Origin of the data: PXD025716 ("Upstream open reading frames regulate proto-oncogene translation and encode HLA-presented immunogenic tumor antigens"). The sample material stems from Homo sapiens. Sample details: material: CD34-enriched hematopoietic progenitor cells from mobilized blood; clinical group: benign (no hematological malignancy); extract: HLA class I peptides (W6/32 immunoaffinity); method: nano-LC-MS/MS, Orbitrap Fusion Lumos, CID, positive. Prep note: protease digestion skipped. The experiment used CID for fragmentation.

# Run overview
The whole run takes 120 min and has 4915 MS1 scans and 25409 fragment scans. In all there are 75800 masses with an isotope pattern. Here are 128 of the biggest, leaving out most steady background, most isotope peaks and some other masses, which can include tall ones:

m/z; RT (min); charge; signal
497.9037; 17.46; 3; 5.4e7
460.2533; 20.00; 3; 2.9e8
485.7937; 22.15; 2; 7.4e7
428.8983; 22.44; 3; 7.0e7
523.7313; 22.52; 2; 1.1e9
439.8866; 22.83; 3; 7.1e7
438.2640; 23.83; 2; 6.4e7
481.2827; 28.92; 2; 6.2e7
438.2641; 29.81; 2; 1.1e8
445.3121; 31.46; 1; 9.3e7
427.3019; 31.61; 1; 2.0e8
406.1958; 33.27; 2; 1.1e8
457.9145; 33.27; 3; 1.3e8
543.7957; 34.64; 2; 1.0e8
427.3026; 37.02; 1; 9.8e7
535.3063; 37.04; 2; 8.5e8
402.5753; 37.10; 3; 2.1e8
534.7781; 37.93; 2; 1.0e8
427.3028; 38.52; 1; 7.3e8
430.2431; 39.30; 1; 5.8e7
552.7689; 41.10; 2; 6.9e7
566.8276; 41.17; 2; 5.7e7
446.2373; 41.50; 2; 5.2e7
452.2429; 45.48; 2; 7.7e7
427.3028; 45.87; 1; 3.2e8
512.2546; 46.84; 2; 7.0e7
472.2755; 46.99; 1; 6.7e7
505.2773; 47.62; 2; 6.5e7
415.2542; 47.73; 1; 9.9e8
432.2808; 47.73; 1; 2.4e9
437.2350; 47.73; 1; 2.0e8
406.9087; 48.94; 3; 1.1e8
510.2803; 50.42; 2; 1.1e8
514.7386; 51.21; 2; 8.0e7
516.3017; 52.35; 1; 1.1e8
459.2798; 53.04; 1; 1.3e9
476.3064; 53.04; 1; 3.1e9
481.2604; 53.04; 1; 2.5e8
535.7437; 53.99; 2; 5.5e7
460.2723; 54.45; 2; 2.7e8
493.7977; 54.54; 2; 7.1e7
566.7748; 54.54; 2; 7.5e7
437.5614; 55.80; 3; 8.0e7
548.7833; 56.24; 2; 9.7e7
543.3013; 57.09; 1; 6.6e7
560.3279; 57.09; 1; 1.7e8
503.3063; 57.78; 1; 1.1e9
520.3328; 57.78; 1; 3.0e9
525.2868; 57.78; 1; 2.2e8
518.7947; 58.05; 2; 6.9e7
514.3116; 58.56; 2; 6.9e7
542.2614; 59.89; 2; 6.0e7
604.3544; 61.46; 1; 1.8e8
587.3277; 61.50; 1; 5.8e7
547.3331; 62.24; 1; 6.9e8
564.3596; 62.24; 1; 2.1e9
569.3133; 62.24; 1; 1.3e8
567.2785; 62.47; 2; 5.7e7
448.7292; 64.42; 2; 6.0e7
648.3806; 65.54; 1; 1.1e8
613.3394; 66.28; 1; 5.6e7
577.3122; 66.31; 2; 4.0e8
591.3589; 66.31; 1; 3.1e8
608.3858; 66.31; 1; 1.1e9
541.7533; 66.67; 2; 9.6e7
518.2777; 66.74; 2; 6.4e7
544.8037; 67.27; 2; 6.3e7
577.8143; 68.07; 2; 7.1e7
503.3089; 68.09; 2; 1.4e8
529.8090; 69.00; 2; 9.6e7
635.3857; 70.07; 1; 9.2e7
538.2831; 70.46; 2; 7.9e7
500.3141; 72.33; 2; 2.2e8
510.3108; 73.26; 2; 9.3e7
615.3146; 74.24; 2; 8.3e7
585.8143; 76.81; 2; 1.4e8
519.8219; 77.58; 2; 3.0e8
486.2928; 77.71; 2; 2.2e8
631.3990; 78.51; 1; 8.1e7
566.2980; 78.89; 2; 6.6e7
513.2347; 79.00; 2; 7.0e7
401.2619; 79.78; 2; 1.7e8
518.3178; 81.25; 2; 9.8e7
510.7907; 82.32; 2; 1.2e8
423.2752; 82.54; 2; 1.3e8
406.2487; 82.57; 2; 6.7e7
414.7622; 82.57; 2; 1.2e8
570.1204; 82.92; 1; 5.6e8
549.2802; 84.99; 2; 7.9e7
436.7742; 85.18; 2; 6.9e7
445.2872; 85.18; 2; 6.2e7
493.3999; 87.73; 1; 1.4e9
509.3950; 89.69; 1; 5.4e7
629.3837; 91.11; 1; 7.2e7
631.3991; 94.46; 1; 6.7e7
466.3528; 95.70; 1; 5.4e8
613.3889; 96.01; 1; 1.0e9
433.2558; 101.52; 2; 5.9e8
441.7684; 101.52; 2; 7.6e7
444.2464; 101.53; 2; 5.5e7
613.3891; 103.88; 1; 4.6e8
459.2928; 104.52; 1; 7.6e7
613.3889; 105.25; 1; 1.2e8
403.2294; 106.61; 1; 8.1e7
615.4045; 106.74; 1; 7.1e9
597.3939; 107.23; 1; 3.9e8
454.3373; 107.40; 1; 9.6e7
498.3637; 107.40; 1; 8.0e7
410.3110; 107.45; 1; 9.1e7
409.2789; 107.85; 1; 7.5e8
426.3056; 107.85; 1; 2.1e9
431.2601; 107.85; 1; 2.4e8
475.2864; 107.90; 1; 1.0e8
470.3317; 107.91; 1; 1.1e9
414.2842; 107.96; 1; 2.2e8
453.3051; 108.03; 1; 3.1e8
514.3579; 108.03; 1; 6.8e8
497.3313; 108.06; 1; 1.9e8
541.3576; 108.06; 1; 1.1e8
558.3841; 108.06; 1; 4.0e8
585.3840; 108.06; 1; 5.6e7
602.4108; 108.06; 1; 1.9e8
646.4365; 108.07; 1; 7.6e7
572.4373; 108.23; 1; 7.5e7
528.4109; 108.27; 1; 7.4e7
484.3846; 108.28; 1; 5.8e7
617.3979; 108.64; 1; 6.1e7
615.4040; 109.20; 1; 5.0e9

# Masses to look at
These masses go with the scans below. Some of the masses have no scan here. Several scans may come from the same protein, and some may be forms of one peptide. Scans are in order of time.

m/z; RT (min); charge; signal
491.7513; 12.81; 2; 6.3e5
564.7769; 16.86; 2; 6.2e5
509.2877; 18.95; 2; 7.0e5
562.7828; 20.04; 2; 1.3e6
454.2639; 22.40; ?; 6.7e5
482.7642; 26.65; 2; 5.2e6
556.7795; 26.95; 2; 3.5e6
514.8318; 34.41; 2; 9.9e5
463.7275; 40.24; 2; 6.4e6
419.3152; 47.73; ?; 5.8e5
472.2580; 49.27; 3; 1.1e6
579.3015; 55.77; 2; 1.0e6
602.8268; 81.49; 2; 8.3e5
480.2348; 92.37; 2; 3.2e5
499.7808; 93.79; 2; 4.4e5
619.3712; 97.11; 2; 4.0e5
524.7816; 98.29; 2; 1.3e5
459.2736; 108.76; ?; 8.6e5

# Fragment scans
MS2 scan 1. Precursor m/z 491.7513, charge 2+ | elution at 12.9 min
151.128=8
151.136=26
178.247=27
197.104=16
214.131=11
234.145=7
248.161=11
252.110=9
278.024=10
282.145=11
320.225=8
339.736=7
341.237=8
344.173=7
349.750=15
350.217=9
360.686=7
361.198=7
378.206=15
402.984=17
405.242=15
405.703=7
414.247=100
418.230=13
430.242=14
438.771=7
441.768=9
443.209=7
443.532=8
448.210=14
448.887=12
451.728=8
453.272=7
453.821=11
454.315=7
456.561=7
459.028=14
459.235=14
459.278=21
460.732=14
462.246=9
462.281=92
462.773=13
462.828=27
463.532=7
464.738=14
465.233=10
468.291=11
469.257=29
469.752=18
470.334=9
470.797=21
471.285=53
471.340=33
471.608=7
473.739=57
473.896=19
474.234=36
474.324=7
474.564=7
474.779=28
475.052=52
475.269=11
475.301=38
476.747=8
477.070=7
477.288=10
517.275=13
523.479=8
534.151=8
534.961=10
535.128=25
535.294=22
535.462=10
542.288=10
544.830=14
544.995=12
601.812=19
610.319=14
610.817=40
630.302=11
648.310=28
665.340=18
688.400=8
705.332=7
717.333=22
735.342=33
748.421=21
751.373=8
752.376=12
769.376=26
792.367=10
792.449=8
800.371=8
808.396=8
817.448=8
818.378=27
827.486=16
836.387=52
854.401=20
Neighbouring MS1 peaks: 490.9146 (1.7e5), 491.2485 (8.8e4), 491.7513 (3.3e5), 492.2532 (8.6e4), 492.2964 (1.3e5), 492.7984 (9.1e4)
Matched peaks: 248.161: y2 +TK, 769.376: y7, 214.131: b2 +GR, 361.198: b3 +F, 648.310: b6 +EGT, 735.342: b7 +S, 836.387: b8 +T, 418.230: y4-H2O, 751.373: y7-H2O, 197.104: b2-NH3, 344.173: b3-NH3, 630.302: b6-H2O, 717.333: b7-H2O, 818.378: b8-H2O, 808.396: a8
Leading candidate: GRFEGTSTK - high
Protein: Neuronal acetylcholine receptor subunit alpha-5 (CHRNA5, P30532)

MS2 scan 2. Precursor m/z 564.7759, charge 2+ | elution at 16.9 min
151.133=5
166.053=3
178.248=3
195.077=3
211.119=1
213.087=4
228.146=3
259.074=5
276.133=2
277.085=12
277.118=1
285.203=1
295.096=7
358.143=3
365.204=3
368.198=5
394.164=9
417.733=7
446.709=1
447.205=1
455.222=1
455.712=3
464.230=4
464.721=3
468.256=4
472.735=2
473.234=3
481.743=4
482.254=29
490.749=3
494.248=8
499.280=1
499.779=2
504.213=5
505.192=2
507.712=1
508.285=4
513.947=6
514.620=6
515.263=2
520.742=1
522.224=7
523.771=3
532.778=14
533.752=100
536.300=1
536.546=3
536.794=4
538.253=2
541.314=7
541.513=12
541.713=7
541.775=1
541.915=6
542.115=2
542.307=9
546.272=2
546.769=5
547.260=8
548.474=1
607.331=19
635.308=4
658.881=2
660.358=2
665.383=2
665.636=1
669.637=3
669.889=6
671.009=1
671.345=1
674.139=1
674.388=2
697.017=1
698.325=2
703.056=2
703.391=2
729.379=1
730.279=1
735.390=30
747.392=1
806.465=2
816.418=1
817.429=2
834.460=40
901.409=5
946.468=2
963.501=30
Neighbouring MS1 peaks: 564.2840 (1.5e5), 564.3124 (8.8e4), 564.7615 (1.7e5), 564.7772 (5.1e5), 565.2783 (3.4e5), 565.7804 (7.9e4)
Matched peaks: 166.053: y1 +M(+15.99), 295.096: y2 +E, 394.164: y3 +V, 522.224: y4 +Q, 635.308: y5 +L, 901.409: y7 +HE, 228.146: b2 +AR, 365.204: b3 +H, 494.248: b4 +E, 607.331: b5 +L, 735.390: b6 +Q, 368.198: b6^2, 834.460: b7 +V, 417.733: b7^2, 963.501: b8 +E, 482.254: b8^2, 277.085: y2-H2O, 504.213: y4-H2O, 505.192: y4-NH3, 520.742: y8-NH3^2, 211.119: b2-NH3, 817.429: b7-NH3, 946.468: b8-NH3, 806.465: a7, 532.778: parent-CH4SO^2
Leading candidate: ARHELQVEM(+15.99) - high
Protein: Protein diaphanous homolog 1 (DIAPH1, O60610)

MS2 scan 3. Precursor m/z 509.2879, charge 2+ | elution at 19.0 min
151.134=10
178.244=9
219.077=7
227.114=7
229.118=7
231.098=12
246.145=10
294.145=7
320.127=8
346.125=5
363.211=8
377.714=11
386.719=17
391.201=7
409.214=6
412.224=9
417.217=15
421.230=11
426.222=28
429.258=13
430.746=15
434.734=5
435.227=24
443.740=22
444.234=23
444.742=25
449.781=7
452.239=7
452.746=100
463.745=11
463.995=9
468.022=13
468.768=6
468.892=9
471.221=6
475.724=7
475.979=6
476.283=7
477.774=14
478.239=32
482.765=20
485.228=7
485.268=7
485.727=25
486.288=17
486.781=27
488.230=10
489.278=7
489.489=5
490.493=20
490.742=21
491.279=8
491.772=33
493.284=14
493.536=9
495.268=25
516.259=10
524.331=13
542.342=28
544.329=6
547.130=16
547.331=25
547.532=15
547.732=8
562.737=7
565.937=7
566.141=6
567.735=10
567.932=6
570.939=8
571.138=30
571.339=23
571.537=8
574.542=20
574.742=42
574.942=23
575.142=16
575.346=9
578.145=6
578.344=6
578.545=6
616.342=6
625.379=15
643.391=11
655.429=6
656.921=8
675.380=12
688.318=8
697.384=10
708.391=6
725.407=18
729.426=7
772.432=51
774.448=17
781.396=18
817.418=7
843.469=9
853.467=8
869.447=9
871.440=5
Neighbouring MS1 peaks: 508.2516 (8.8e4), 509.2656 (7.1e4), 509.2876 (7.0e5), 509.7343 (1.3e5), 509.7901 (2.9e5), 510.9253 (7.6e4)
Matched peaks: 246.145: y2 +NL, 429.258: b4, 542.342: b5 +L, 643.391: b6 +T, 772.432: b7 +E, 386.719: b7^2, 443.740: b8^2 +N, 229.118: y2-NH3, 524.331: b5-H2O, 625.379: b6-H2O, 377.714: b7-H2O^2, 869.447: b8-NH3, 434.734: b8-H2O^2, 435.227: b8-NH3^2
Leading candidate: GRSKLTENL - high
Protein: Cyclin-dependent kinase 18 (CDK18, Q07002) (or a close relative)

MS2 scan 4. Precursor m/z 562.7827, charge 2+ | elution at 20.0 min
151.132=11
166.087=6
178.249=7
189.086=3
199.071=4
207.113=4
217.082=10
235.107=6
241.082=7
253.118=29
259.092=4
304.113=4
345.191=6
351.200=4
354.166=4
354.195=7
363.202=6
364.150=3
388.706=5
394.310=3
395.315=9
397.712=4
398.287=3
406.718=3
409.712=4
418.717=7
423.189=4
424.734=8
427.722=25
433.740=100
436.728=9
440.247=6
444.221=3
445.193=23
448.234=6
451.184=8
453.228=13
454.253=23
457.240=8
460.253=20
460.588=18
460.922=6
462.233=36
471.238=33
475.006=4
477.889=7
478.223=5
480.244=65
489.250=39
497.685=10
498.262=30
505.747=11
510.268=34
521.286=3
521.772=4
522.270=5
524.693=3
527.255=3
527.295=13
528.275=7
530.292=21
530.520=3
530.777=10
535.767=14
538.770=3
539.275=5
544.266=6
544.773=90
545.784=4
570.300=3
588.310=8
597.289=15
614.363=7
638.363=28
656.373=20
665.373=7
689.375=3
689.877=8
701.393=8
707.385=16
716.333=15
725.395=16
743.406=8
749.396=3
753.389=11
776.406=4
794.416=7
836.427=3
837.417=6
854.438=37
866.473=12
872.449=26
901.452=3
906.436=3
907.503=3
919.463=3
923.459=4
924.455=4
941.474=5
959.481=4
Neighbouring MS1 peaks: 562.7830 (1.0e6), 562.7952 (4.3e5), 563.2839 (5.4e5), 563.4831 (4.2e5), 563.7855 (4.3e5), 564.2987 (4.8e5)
Matched peaks: 166.087: y1 +F, 253.118: y2 +S, 597.289: y5 +KSE, 753.389: y6 +R, 866.473: y7 +L, 433.740: y7^2, 498.262: y8^2 +E, 259.092: b2 +EE, 528.275: b4 +LR, 656.373: b5 +K, 743.406: b6 +S, 872.449: b7 +E, 436.728: b7^2, 959.481: b8 +S, 480.244: b8^2, 235.107: y2-H2O, 364.150: y3-H2O, 451.184: y4-H2O, 424.734: y7-H2O^2, 241.082: b2-H2O, 354.166: b3-H2O, 510.268: b4-H2O, 638.363: b5-H2O, 725.395: b6-H2O, 363.202: b6-H2O^2, 854.438: b7-H2O, 427.722: b7-H2O^2, 941.474: b8-H2O, 471.238: b8-H2O^2, 189.086: internal-SE-CO, 199.071: internal-SE-H2O, 217.082: internal-SE, 304.113: internal-SES, 398.287: internal-LRK
Leading candidate: EELRKSESF - high
Protein: Protein diaphanous homolog 1 (DIAPH1, O60610)

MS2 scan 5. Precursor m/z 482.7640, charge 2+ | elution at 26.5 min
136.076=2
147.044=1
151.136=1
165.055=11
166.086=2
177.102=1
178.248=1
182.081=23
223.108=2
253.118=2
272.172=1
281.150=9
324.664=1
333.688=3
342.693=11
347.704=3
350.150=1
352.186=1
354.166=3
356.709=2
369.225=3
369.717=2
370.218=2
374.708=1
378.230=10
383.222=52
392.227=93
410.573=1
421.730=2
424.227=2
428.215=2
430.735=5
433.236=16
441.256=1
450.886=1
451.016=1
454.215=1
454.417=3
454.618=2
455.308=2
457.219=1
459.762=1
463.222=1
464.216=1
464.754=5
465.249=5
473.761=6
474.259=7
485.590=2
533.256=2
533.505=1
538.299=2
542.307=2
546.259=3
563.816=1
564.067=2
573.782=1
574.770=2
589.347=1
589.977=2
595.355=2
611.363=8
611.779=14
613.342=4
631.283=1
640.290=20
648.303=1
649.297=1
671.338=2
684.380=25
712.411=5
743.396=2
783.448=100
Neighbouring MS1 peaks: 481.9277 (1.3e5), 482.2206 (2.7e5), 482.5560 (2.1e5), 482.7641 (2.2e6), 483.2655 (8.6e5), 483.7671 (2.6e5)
Matched peaks: 182.081: y1 +Y, 281.150: y2 +V, 352.186: y3 +A, 370.218: b4, 441.256: b5 +A, 542.307: b6 +T, 613.342: b7 +A, 684.380: b8 +A, 342.693: b8^2, 783.448: b9 +V, 392.227: b9^2, 424.227: b5-NH3, 333.688: b8-H2O^2, 383.222: b9-H2O^2, 473.761: parent-H2O^2, 136.076: imm. Y
Leading candidate: GRVGATAAVY - high
Protein: Histone H2A.Z (H2AZ1, P0C0S5) (or a close relative)

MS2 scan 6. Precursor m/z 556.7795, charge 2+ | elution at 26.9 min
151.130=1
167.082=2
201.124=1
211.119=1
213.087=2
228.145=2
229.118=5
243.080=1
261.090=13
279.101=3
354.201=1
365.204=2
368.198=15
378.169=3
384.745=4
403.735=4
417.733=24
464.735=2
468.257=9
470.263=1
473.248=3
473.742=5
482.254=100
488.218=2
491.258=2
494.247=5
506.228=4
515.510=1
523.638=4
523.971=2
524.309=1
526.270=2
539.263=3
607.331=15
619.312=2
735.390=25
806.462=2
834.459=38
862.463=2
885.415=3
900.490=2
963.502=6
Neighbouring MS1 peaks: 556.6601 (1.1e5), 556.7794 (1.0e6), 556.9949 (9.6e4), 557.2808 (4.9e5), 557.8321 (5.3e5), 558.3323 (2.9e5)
Relative to scan 2, the neutral mass is about 15.99 Da lighter. The peaks in common include scan 2's b4, b5, b6, b6^2, b7, b7^2, b8 and b8^2. Moved by the same mass: scan 2's y2 to 279.101, y3 to 378.169, y4 to 506.228, y5 to 619.312, y7 to 885.415.
Matched peaks: 279.101: y2 +EM, 378.169: y3 +V, 506.228: y4 +Q, 619.312: y5 +L, 885.415: y7 +HE, 228.145: b2 +AR, 365.204: b3 +H, 494.247: b4 +E, 607.331: b5 +L, 735.390: b6 +Q, 368.198: b6^2, 834.459: b7 +V, 417.733: b7^2, 963.502: b8 +E, 482.254: b8^2, 261.090: y2-H2O, 488.218: y4-H2O, 211.119: b2-NH3, 473.248: b8-H2O^2, 473.742: b8-NH3^2, 806.462: a7, 201.124: internal-VE-CO, 229.118: internal-VE, 470.263: internal-ELQV
Leading candidate: ARHELQVEM - high
Protein: Protein diaphanous homolog 1 (DIAPH1, O60610)

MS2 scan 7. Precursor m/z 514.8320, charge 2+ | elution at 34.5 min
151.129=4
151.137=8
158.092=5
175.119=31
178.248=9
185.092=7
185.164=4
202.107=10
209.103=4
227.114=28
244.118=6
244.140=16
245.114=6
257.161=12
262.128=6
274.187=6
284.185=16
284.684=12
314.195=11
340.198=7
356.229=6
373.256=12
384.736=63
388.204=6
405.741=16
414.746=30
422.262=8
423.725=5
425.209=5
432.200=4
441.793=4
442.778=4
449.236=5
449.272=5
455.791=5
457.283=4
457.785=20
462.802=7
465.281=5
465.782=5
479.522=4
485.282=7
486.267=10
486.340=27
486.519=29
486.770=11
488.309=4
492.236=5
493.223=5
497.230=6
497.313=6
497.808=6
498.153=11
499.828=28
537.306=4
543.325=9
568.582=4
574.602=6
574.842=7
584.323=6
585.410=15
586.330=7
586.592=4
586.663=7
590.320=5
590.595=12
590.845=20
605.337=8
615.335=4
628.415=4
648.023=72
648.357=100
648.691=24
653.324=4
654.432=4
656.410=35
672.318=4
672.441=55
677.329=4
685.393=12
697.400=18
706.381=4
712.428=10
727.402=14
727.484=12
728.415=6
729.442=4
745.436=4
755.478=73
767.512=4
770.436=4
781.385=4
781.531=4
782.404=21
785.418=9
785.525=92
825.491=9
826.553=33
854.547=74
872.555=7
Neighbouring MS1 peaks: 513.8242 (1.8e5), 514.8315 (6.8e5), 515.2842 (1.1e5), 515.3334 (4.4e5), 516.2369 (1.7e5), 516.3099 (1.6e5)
Matched peaks: 175.119: y1 +R, 274.187: y2 +V, 373.256: y3 +V, 486.340: y4 +I, 585.410: y5 +V, 672.441: y6 +S, 785.525: y7 +L, 244.140: b2 +SR, 543.325: b5 +LSV, 656.410: b6 +I, 755.478: b7 +V, 854.547: b8 +V, 158.092: y1-NH3, 257.161: y2-NH3, 356.229: y3-NH3, 654.432: y6-H2O, 767.512: y7-H2O, 462.802: y8-NH3^2, 227.114: b2-NH3, 340.198: b3-NH3, 628.415: a6, 727.484: a7, 826.553: a8
Leading candidate: SRLSVIVVR - high
Protein: Piwi-like protein 4 (PIWIL4, Q7Z3Z4)

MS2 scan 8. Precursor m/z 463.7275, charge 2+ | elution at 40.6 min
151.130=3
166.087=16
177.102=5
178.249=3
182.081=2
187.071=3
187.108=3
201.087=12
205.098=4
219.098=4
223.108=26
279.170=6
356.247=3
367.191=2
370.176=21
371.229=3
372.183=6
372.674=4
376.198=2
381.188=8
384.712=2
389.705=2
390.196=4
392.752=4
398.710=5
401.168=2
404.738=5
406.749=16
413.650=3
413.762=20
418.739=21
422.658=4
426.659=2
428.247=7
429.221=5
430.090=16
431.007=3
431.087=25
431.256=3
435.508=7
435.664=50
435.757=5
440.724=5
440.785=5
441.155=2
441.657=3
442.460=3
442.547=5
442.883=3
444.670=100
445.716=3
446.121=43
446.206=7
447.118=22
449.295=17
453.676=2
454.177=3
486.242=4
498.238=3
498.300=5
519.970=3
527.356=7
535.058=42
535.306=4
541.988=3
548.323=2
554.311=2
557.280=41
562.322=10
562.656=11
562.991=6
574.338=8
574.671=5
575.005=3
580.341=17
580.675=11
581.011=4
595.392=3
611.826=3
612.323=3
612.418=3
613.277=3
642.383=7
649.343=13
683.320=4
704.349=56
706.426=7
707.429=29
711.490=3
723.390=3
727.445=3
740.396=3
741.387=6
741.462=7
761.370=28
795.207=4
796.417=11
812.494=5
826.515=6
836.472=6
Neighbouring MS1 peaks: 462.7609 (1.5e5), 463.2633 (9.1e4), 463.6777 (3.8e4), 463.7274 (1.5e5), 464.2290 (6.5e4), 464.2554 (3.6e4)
Matched peaks: 166.087: y1 +F, 223.108: y2 +G, 370.176: y3 +F, 498.238: y5 +GA, 683.320: y7 +NA, 429.221: b4, 486.242: b5 +G, 557.280: b6 +A, 704.349: b7 +F, 761.370: b8 +G, 381.188: b8^2, 205.098: y2-H2O, 372.183: b8-H2O^2, 372.674: b8-NH3^2
Leading candidate: SRNAGAFGF - high
Protein: Protein diaphanous homolog 1 (DIAPH1, O60610)

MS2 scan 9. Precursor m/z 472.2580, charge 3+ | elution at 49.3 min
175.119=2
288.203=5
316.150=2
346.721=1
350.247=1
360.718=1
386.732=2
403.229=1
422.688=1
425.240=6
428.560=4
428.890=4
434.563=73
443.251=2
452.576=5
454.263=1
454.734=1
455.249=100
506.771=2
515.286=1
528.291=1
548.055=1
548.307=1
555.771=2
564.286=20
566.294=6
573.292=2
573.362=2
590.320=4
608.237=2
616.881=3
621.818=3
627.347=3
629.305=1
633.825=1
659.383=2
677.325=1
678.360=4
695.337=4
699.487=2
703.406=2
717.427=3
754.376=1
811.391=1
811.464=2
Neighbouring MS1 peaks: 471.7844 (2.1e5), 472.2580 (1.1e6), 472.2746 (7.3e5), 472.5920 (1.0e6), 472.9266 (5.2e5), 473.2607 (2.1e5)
Matched peaks: 288.203: y2 +RL, 403.229: y3 +D, 566.294: y4 +Y, 695.337: y5 +E, 360.718: b5^2, 425.240: b6^2 +E, 506.771: b7^2 +Y, 564.286: b8^2 +D, 677.325: y5-H2O, 443.251: b3-NH3, 590.320: b4-NH3, 703.406: b5-NH3, 555.771: b8-NH3^2, 633.825: b9-NH3^2
Leading candidate: RRFFLEYDRL - fairly high
Protein: Activating molecule in BECN1-regulated autophagy protein 1 (AMBRA1, Q9C0C7)

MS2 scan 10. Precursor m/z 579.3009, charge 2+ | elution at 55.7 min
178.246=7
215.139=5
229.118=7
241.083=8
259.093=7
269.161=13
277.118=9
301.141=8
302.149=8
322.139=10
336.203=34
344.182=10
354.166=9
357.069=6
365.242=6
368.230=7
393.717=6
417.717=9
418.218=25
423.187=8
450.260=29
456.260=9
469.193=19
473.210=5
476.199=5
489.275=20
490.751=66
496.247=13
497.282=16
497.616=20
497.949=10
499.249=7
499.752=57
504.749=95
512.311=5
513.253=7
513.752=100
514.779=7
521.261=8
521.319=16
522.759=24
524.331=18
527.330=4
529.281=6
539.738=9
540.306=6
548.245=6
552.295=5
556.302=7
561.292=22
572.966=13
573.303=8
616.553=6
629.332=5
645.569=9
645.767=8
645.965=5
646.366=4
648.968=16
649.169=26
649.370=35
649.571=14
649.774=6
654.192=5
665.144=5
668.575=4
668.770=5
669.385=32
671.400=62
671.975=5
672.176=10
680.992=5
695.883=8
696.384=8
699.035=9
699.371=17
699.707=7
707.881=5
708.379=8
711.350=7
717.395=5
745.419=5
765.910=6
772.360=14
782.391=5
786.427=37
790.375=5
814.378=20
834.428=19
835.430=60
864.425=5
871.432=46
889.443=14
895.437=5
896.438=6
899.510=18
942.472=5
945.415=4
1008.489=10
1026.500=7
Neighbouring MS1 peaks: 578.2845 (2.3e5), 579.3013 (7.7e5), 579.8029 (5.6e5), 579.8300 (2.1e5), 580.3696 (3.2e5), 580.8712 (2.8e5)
Matched peaks: 269.161: y2 +HI, 368.230: y3 +V, 524.331: y4 +R, 671.400: y5 +F, 336.203: y5^2, 786.427: y6 +D, 393.717: y6^2, 899.510: y7 +L, 450.260: y7^2, 514.779: y8^2 +E, 259.093: b2 +EE, 790.375: b6, 889.443: b7 +V, 1026.500: b8 +H, 513.752: b8^2, 241.083: b2-H2O, 354.166: b3-H2O, 469.193: b4-H2O, 772.360: b6-H2O, 871.432: b7-H2O, 1008.489: b8-H2O, 504.749: b8-H2O^2, 344.182: a3, 540.306: internal-FRVH
Leading candidate: EELDFRVHI - high
Protein: Protein diaphanous homolog 1 (DIAPH1, O60610)

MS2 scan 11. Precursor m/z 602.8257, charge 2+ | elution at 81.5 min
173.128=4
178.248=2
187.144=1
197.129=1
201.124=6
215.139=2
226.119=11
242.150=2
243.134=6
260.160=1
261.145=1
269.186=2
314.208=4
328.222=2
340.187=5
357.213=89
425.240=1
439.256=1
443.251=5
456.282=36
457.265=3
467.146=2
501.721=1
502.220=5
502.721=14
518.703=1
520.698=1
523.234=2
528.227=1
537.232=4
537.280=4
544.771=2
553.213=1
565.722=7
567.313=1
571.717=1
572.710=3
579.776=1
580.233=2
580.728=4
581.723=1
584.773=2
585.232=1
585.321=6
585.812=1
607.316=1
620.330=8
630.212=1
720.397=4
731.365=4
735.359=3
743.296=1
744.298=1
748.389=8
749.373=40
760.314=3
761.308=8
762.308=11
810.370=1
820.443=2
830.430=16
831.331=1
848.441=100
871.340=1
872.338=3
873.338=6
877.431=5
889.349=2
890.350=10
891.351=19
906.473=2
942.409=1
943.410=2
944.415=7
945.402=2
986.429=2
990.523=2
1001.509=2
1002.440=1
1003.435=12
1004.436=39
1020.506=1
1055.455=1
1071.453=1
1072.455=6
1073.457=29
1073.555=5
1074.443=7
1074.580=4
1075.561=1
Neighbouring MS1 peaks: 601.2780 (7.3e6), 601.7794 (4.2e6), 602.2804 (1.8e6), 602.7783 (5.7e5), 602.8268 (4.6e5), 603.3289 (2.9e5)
Matched peaks: 260.160: y2 +QL, 357.213: y3 +P, 456.282: y4 +V, 585.321: y5 +E, 748.389: y6 +Y, 877.431: y7 +E, 990.523: y8 +I, 215.139: b2 +TL, 328.222: b3 +I, 457.265: b4 +E, 620.330: b5 +Y, 749.373: b6 +E, 848.441: b7 +V, 1073.555: b9 +PQ, 242.150: y2-H2O, 243.134: y2-NH3, 340.187: y3-NH3, 567.313: y5-H2O, 197.129: b2-H2O, 439.256: b4-H2O, 731.365: b6-H2O, 830.430: b7-H2O, 187.144: a2, 820.443: a7, 226.119: internal-PQ
Leading candidate: TLIEYEVPQL - high
Protein: Piwi-like protein 4 (PIWIL4, Q7Z3Z4)

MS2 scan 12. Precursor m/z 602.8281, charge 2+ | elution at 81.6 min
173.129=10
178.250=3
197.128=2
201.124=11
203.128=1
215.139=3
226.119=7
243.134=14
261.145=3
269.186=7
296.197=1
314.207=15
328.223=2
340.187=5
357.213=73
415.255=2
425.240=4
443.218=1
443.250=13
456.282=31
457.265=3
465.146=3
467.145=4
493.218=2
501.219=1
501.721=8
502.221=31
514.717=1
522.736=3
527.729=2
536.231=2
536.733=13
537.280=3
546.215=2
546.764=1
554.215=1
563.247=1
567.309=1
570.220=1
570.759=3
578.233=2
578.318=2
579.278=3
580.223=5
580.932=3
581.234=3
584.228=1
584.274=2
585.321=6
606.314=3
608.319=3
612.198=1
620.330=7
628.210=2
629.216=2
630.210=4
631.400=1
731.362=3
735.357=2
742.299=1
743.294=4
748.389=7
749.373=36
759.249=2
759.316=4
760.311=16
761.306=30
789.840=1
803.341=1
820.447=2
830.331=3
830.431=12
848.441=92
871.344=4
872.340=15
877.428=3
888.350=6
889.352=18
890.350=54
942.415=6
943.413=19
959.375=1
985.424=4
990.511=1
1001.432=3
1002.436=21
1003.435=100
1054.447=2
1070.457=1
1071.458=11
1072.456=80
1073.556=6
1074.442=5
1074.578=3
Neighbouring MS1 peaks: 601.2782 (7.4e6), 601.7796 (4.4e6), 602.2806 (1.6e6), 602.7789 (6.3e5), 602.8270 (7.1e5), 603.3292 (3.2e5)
Same precursor as scan 11 and at about the same time. Recurring here: that scan's b7, b9, y3, y4, y5, y6, y7 and y8.
Matched peaks: 357.213: y3 +PQL, 456.282: y4 +V, 585.321: y5 +E, 748.389: y6 +Y, 877.428: y7 +E, 990.511: y8 +I, 215.139: b2 +TL, 328.223: b3 +I, 457.265: b4 +E, 620.330: b5 +Y, 749.373: b6 +E, 848.441: b7 +V, 1073.556: b9 +PQ, 243.134: y2-NH3, 340.187: y3-NH3, 567.309: y5-H2O, 197.128: b2-H2O, 731.362: b6-H2O, 830.431: b7-H2O, 820.447: a7
Leading candidate: TLIEYEVPQL - high
Protein: Piwi-like protein 4 (PIWIL4, Q7Z3Z4)

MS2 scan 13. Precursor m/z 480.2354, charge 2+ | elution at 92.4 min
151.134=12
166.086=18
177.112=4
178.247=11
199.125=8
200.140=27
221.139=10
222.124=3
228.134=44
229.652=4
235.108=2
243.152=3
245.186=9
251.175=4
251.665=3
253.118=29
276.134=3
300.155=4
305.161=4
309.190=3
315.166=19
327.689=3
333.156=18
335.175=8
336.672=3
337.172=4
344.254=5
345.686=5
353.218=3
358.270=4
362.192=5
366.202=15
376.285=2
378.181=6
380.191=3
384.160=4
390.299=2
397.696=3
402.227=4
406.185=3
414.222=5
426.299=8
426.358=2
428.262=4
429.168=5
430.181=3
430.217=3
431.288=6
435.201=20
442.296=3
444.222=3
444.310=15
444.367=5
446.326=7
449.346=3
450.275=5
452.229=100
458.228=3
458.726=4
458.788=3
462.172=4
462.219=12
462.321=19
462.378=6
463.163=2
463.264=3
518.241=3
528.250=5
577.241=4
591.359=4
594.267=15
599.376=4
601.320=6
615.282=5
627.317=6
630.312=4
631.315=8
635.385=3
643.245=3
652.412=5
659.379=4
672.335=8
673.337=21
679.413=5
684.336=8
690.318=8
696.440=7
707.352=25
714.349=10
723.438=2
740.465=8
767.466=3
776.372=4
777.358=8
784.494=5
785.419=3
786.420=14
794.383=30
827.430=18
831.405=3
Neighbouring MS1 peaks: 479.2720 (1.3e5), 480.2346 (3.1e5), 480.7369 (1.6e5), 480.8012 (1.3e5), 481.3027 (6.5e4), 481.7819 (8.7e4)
Matched peaks: 166.086: y1 +F, 253.118: y2 +S, 366.202: y3 +I, 627.317: y5 +FN, 684.336: y6 +G, 831.405: y7 +F, 276.134: b3 +GAF, 333.156: b4 +G, 594.267: b6 +FN, 707.352: b7 +I, 794.383: b8 +S, 235.108: y2-H2O, 462.219: b5-H2O, 577.241: b6-NH3, 776.372: b8-H2O, 777.358: b8-NH3, 305.161: a4, 315.166: internal-NIS
Leading candidate: GAFGFNISF - high
Protein: Protein diaphanous homolog 1 (DIAPH1, O60610)
Likely also present: ALDPMSVLL (2+, m/z 479.77): 245.186: y2, 300.155: b3, 344.254: y3, 431.288: y4, 528.250: b5, 615.282: b6, 659.379: y6, 714.349: b7, 827.430: b8

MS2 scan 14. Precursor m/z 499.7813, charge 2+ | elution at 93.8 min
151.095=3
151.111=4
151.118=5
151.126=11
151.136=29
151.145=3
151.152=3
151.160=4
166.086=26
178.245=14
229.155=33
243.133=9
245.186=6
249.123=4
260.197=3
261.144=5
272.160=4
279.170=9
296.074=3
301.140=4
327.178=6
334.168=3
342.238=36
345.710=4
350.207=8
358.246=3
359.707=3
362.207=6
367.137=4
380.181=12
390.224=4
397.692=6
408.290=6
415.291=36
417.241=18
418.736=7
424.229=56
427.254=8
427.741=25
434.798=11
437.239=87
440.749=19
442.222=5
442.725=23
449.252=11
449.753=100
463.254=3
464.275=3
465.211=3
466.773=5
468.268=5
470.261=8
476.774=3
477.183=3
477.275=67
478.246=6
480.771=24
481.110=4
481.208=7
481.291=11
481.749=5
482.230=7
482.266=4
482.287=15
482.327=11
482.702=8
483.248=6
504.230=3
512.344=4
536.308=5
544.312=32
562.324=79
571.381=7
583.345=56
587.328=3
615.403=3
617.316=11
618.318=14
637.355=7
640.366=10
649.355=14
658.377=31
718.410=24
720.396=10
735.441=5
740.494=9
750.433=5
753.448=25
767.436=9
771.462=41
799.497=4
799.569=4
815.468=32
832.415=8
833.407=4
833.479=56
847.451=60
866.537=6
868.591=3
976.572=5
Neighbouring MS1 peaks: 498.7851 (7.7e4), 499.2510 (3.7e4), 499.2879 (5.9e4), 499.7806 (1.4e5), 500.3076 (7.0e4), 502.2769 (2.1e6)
Matched peaks: 166.086: y1 +F, 279.170: y2 +L, 350.207: y3 +A, 437.239: y4 +S, 536.308: y5 +V, 637.355: y6 +T, 750.433: y7 +I, 249.123: b2 +TF, 362.207: b3 +I, 463.254: b4 +T, 562.324: b5 +V, 649.355: b6 +S, 720.396: b7 +A, 833.479: b8 +L, 544.312: b5-H2O, 815.468: b8-H2O, 272.160: internal-SAL
Leading candidate: TFITVSALF - high
Protein: Zinc finger X-linked protein ZXDA (ZXDA, P98168) (or a close relative)
Likely also present: ALIEGVGILL (2+, m/z 499.32): 245.186: y2, 415.291: y4, 427.254: b4, 571.381: y6, 583.345: b6, 640.366: b7, 753.448: b8, 866.537: b9

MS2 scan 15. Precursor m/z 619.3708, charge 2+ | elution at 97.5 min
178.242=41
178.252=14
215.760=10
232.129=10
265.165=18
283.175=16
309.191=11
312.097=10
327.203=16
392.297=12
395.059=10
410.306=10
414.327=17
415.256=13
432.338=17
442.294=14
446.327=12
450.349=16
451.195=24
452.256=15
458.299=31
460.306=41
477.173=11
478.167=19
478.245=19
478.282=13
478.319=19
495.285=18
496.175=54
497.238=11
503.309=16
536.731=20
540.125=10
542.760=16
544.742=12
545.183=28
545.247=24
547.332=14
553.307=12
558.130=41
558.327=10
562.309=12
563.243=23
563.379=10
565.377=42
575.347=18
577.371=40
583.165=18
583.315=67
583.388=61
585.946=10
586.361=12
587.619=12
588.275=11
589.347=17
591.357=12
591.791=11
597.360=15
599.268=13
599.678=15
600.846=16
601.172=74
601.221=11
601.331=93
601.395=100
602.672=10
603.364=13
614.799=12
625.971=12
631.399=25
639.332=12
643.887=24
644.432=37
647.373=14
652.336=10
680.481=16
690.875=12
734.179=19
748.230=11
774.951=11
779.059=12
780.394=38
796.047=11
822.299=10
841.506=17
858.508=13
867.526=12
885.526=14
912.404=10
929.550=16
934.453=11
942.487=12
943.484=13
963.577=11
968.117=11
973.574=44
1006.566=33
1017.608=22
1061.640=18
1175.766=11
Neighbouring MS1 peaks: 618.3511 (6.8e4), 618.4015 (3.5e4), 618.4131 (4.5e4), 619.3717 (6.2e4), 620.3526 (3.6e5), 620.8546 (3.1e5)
Matched peaks: no assignments
Leading candidate: no peptide assigned

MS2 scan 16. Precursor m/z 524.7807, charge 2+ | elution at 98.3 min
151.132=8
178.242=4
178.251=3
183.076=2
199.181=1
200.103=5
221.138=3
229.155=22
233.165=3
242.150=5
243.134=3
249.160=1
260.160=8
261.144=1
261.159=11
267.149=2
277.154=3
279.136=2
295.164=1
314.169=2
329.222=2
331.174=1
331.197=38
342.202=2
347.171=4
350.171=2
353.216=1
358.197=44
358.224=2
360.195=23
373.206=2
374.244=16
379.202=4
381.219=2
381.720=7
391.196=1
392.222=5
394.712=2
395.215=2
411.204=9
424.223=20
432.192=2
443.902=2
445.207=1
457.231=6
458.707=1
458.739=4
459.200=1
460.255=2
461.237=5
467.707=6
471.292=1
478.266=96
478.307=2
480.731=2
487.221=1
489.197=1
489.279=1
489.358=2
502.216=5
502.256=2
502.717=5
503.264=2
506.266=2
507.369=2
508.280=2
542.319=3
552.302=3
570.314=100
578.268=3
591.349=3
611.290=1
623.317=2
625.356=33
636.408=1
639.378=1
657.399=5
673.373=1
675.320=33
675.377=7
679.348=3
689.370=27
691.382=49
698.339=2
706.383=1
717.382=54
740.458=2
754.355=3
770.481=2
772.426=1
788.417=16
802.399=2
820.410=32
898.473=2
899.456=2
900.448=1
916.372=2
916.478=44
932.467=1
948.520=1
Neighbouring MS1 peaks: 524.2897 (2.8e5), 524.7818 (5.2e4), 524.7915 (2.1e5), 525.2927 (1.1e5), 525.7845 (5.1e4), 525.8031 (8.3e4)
Matched peaks: 229.155: y2 +PI, 360.195: y3 +M, 578.268: y5 +SM, 675.320: y6 +P, 261.159: b2 +LF, 374.244: b3 +L, 471.292: b4 +P, 689.370: b6 +SM, 820.410: b7 +M, 802.399: b7-H2O, 899.456: b8-H2O, 233.165: a2
Leading candidate: LFLPSMMPI - high
Protein: DNA repair protein complementing XP-C cells (XPC, Q01831)
Likely also present: LLDDIFAQL (2+, m/z 524.29): 260.160: y2, 331.197: y3, 342.202: b3, 457.231: b4, 478.266: y4, 570.314: b5, 591.349: y5, 717.382: b6, 788.417: b7, 916.478: b8

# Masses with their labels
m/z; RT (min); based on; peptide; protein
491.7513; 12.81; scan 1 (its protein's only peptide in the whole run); GRFEGTSTK; CHRNA5 (rests on one peptide)
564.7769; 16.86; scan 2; ARHELQVEM(+15.99); DIAPH1
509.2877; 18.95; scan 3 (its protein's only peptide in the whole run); GRSKLTENL; CDK18 (or a close relative) (rests on one peptide)
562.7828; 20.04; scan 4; EELRKSESF; DIAPH1
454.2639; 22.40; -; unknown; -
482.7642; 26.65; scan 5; GRVGATAAVY; H2AZ1 (or a close relative)
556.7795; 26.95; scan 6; ARHELQVEM; DIAPH1
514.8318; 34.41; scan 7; SRLSVIVVR; PIWIL4
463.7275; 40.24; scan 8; SRNAGAFGF; DIAPH1
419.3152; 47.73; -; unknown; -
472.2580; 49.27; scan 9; RRFFLEYDRL; AMBRA1
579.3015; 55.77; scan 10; EELDFRVHI; DIAPH1
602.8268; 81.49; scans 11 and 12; TLIEYEVPQL; PIWIL4
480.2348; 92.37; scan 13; GAFGFNISF; DIAPH1
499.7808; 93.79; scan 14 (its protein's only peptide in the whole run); TFITVSALF; ZXDA (or a close relative) (rests on one peptide)
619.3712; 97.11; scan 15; unknown; -
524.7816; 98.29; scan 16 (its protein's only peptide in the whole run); LFLPSMMPI; XPC (rests on one peptide)
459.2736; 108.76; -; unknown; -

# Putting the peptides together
- Scans 2, 4, 6, 8, 10 and 13: 5 peptides of Protein diaphanous homolog 1 (DIAPH1, O60610). These scans cover residues 326-334, 494-502, 965-973 and 991-1003 of its 1272 residues.
- Scans 7, 11 and 12: 2 peptides of Piwi-like protein 4 (PIWIL4, Q7Z3Z4). These scans cover residues 702-711 and 724-732 of its 852 residues.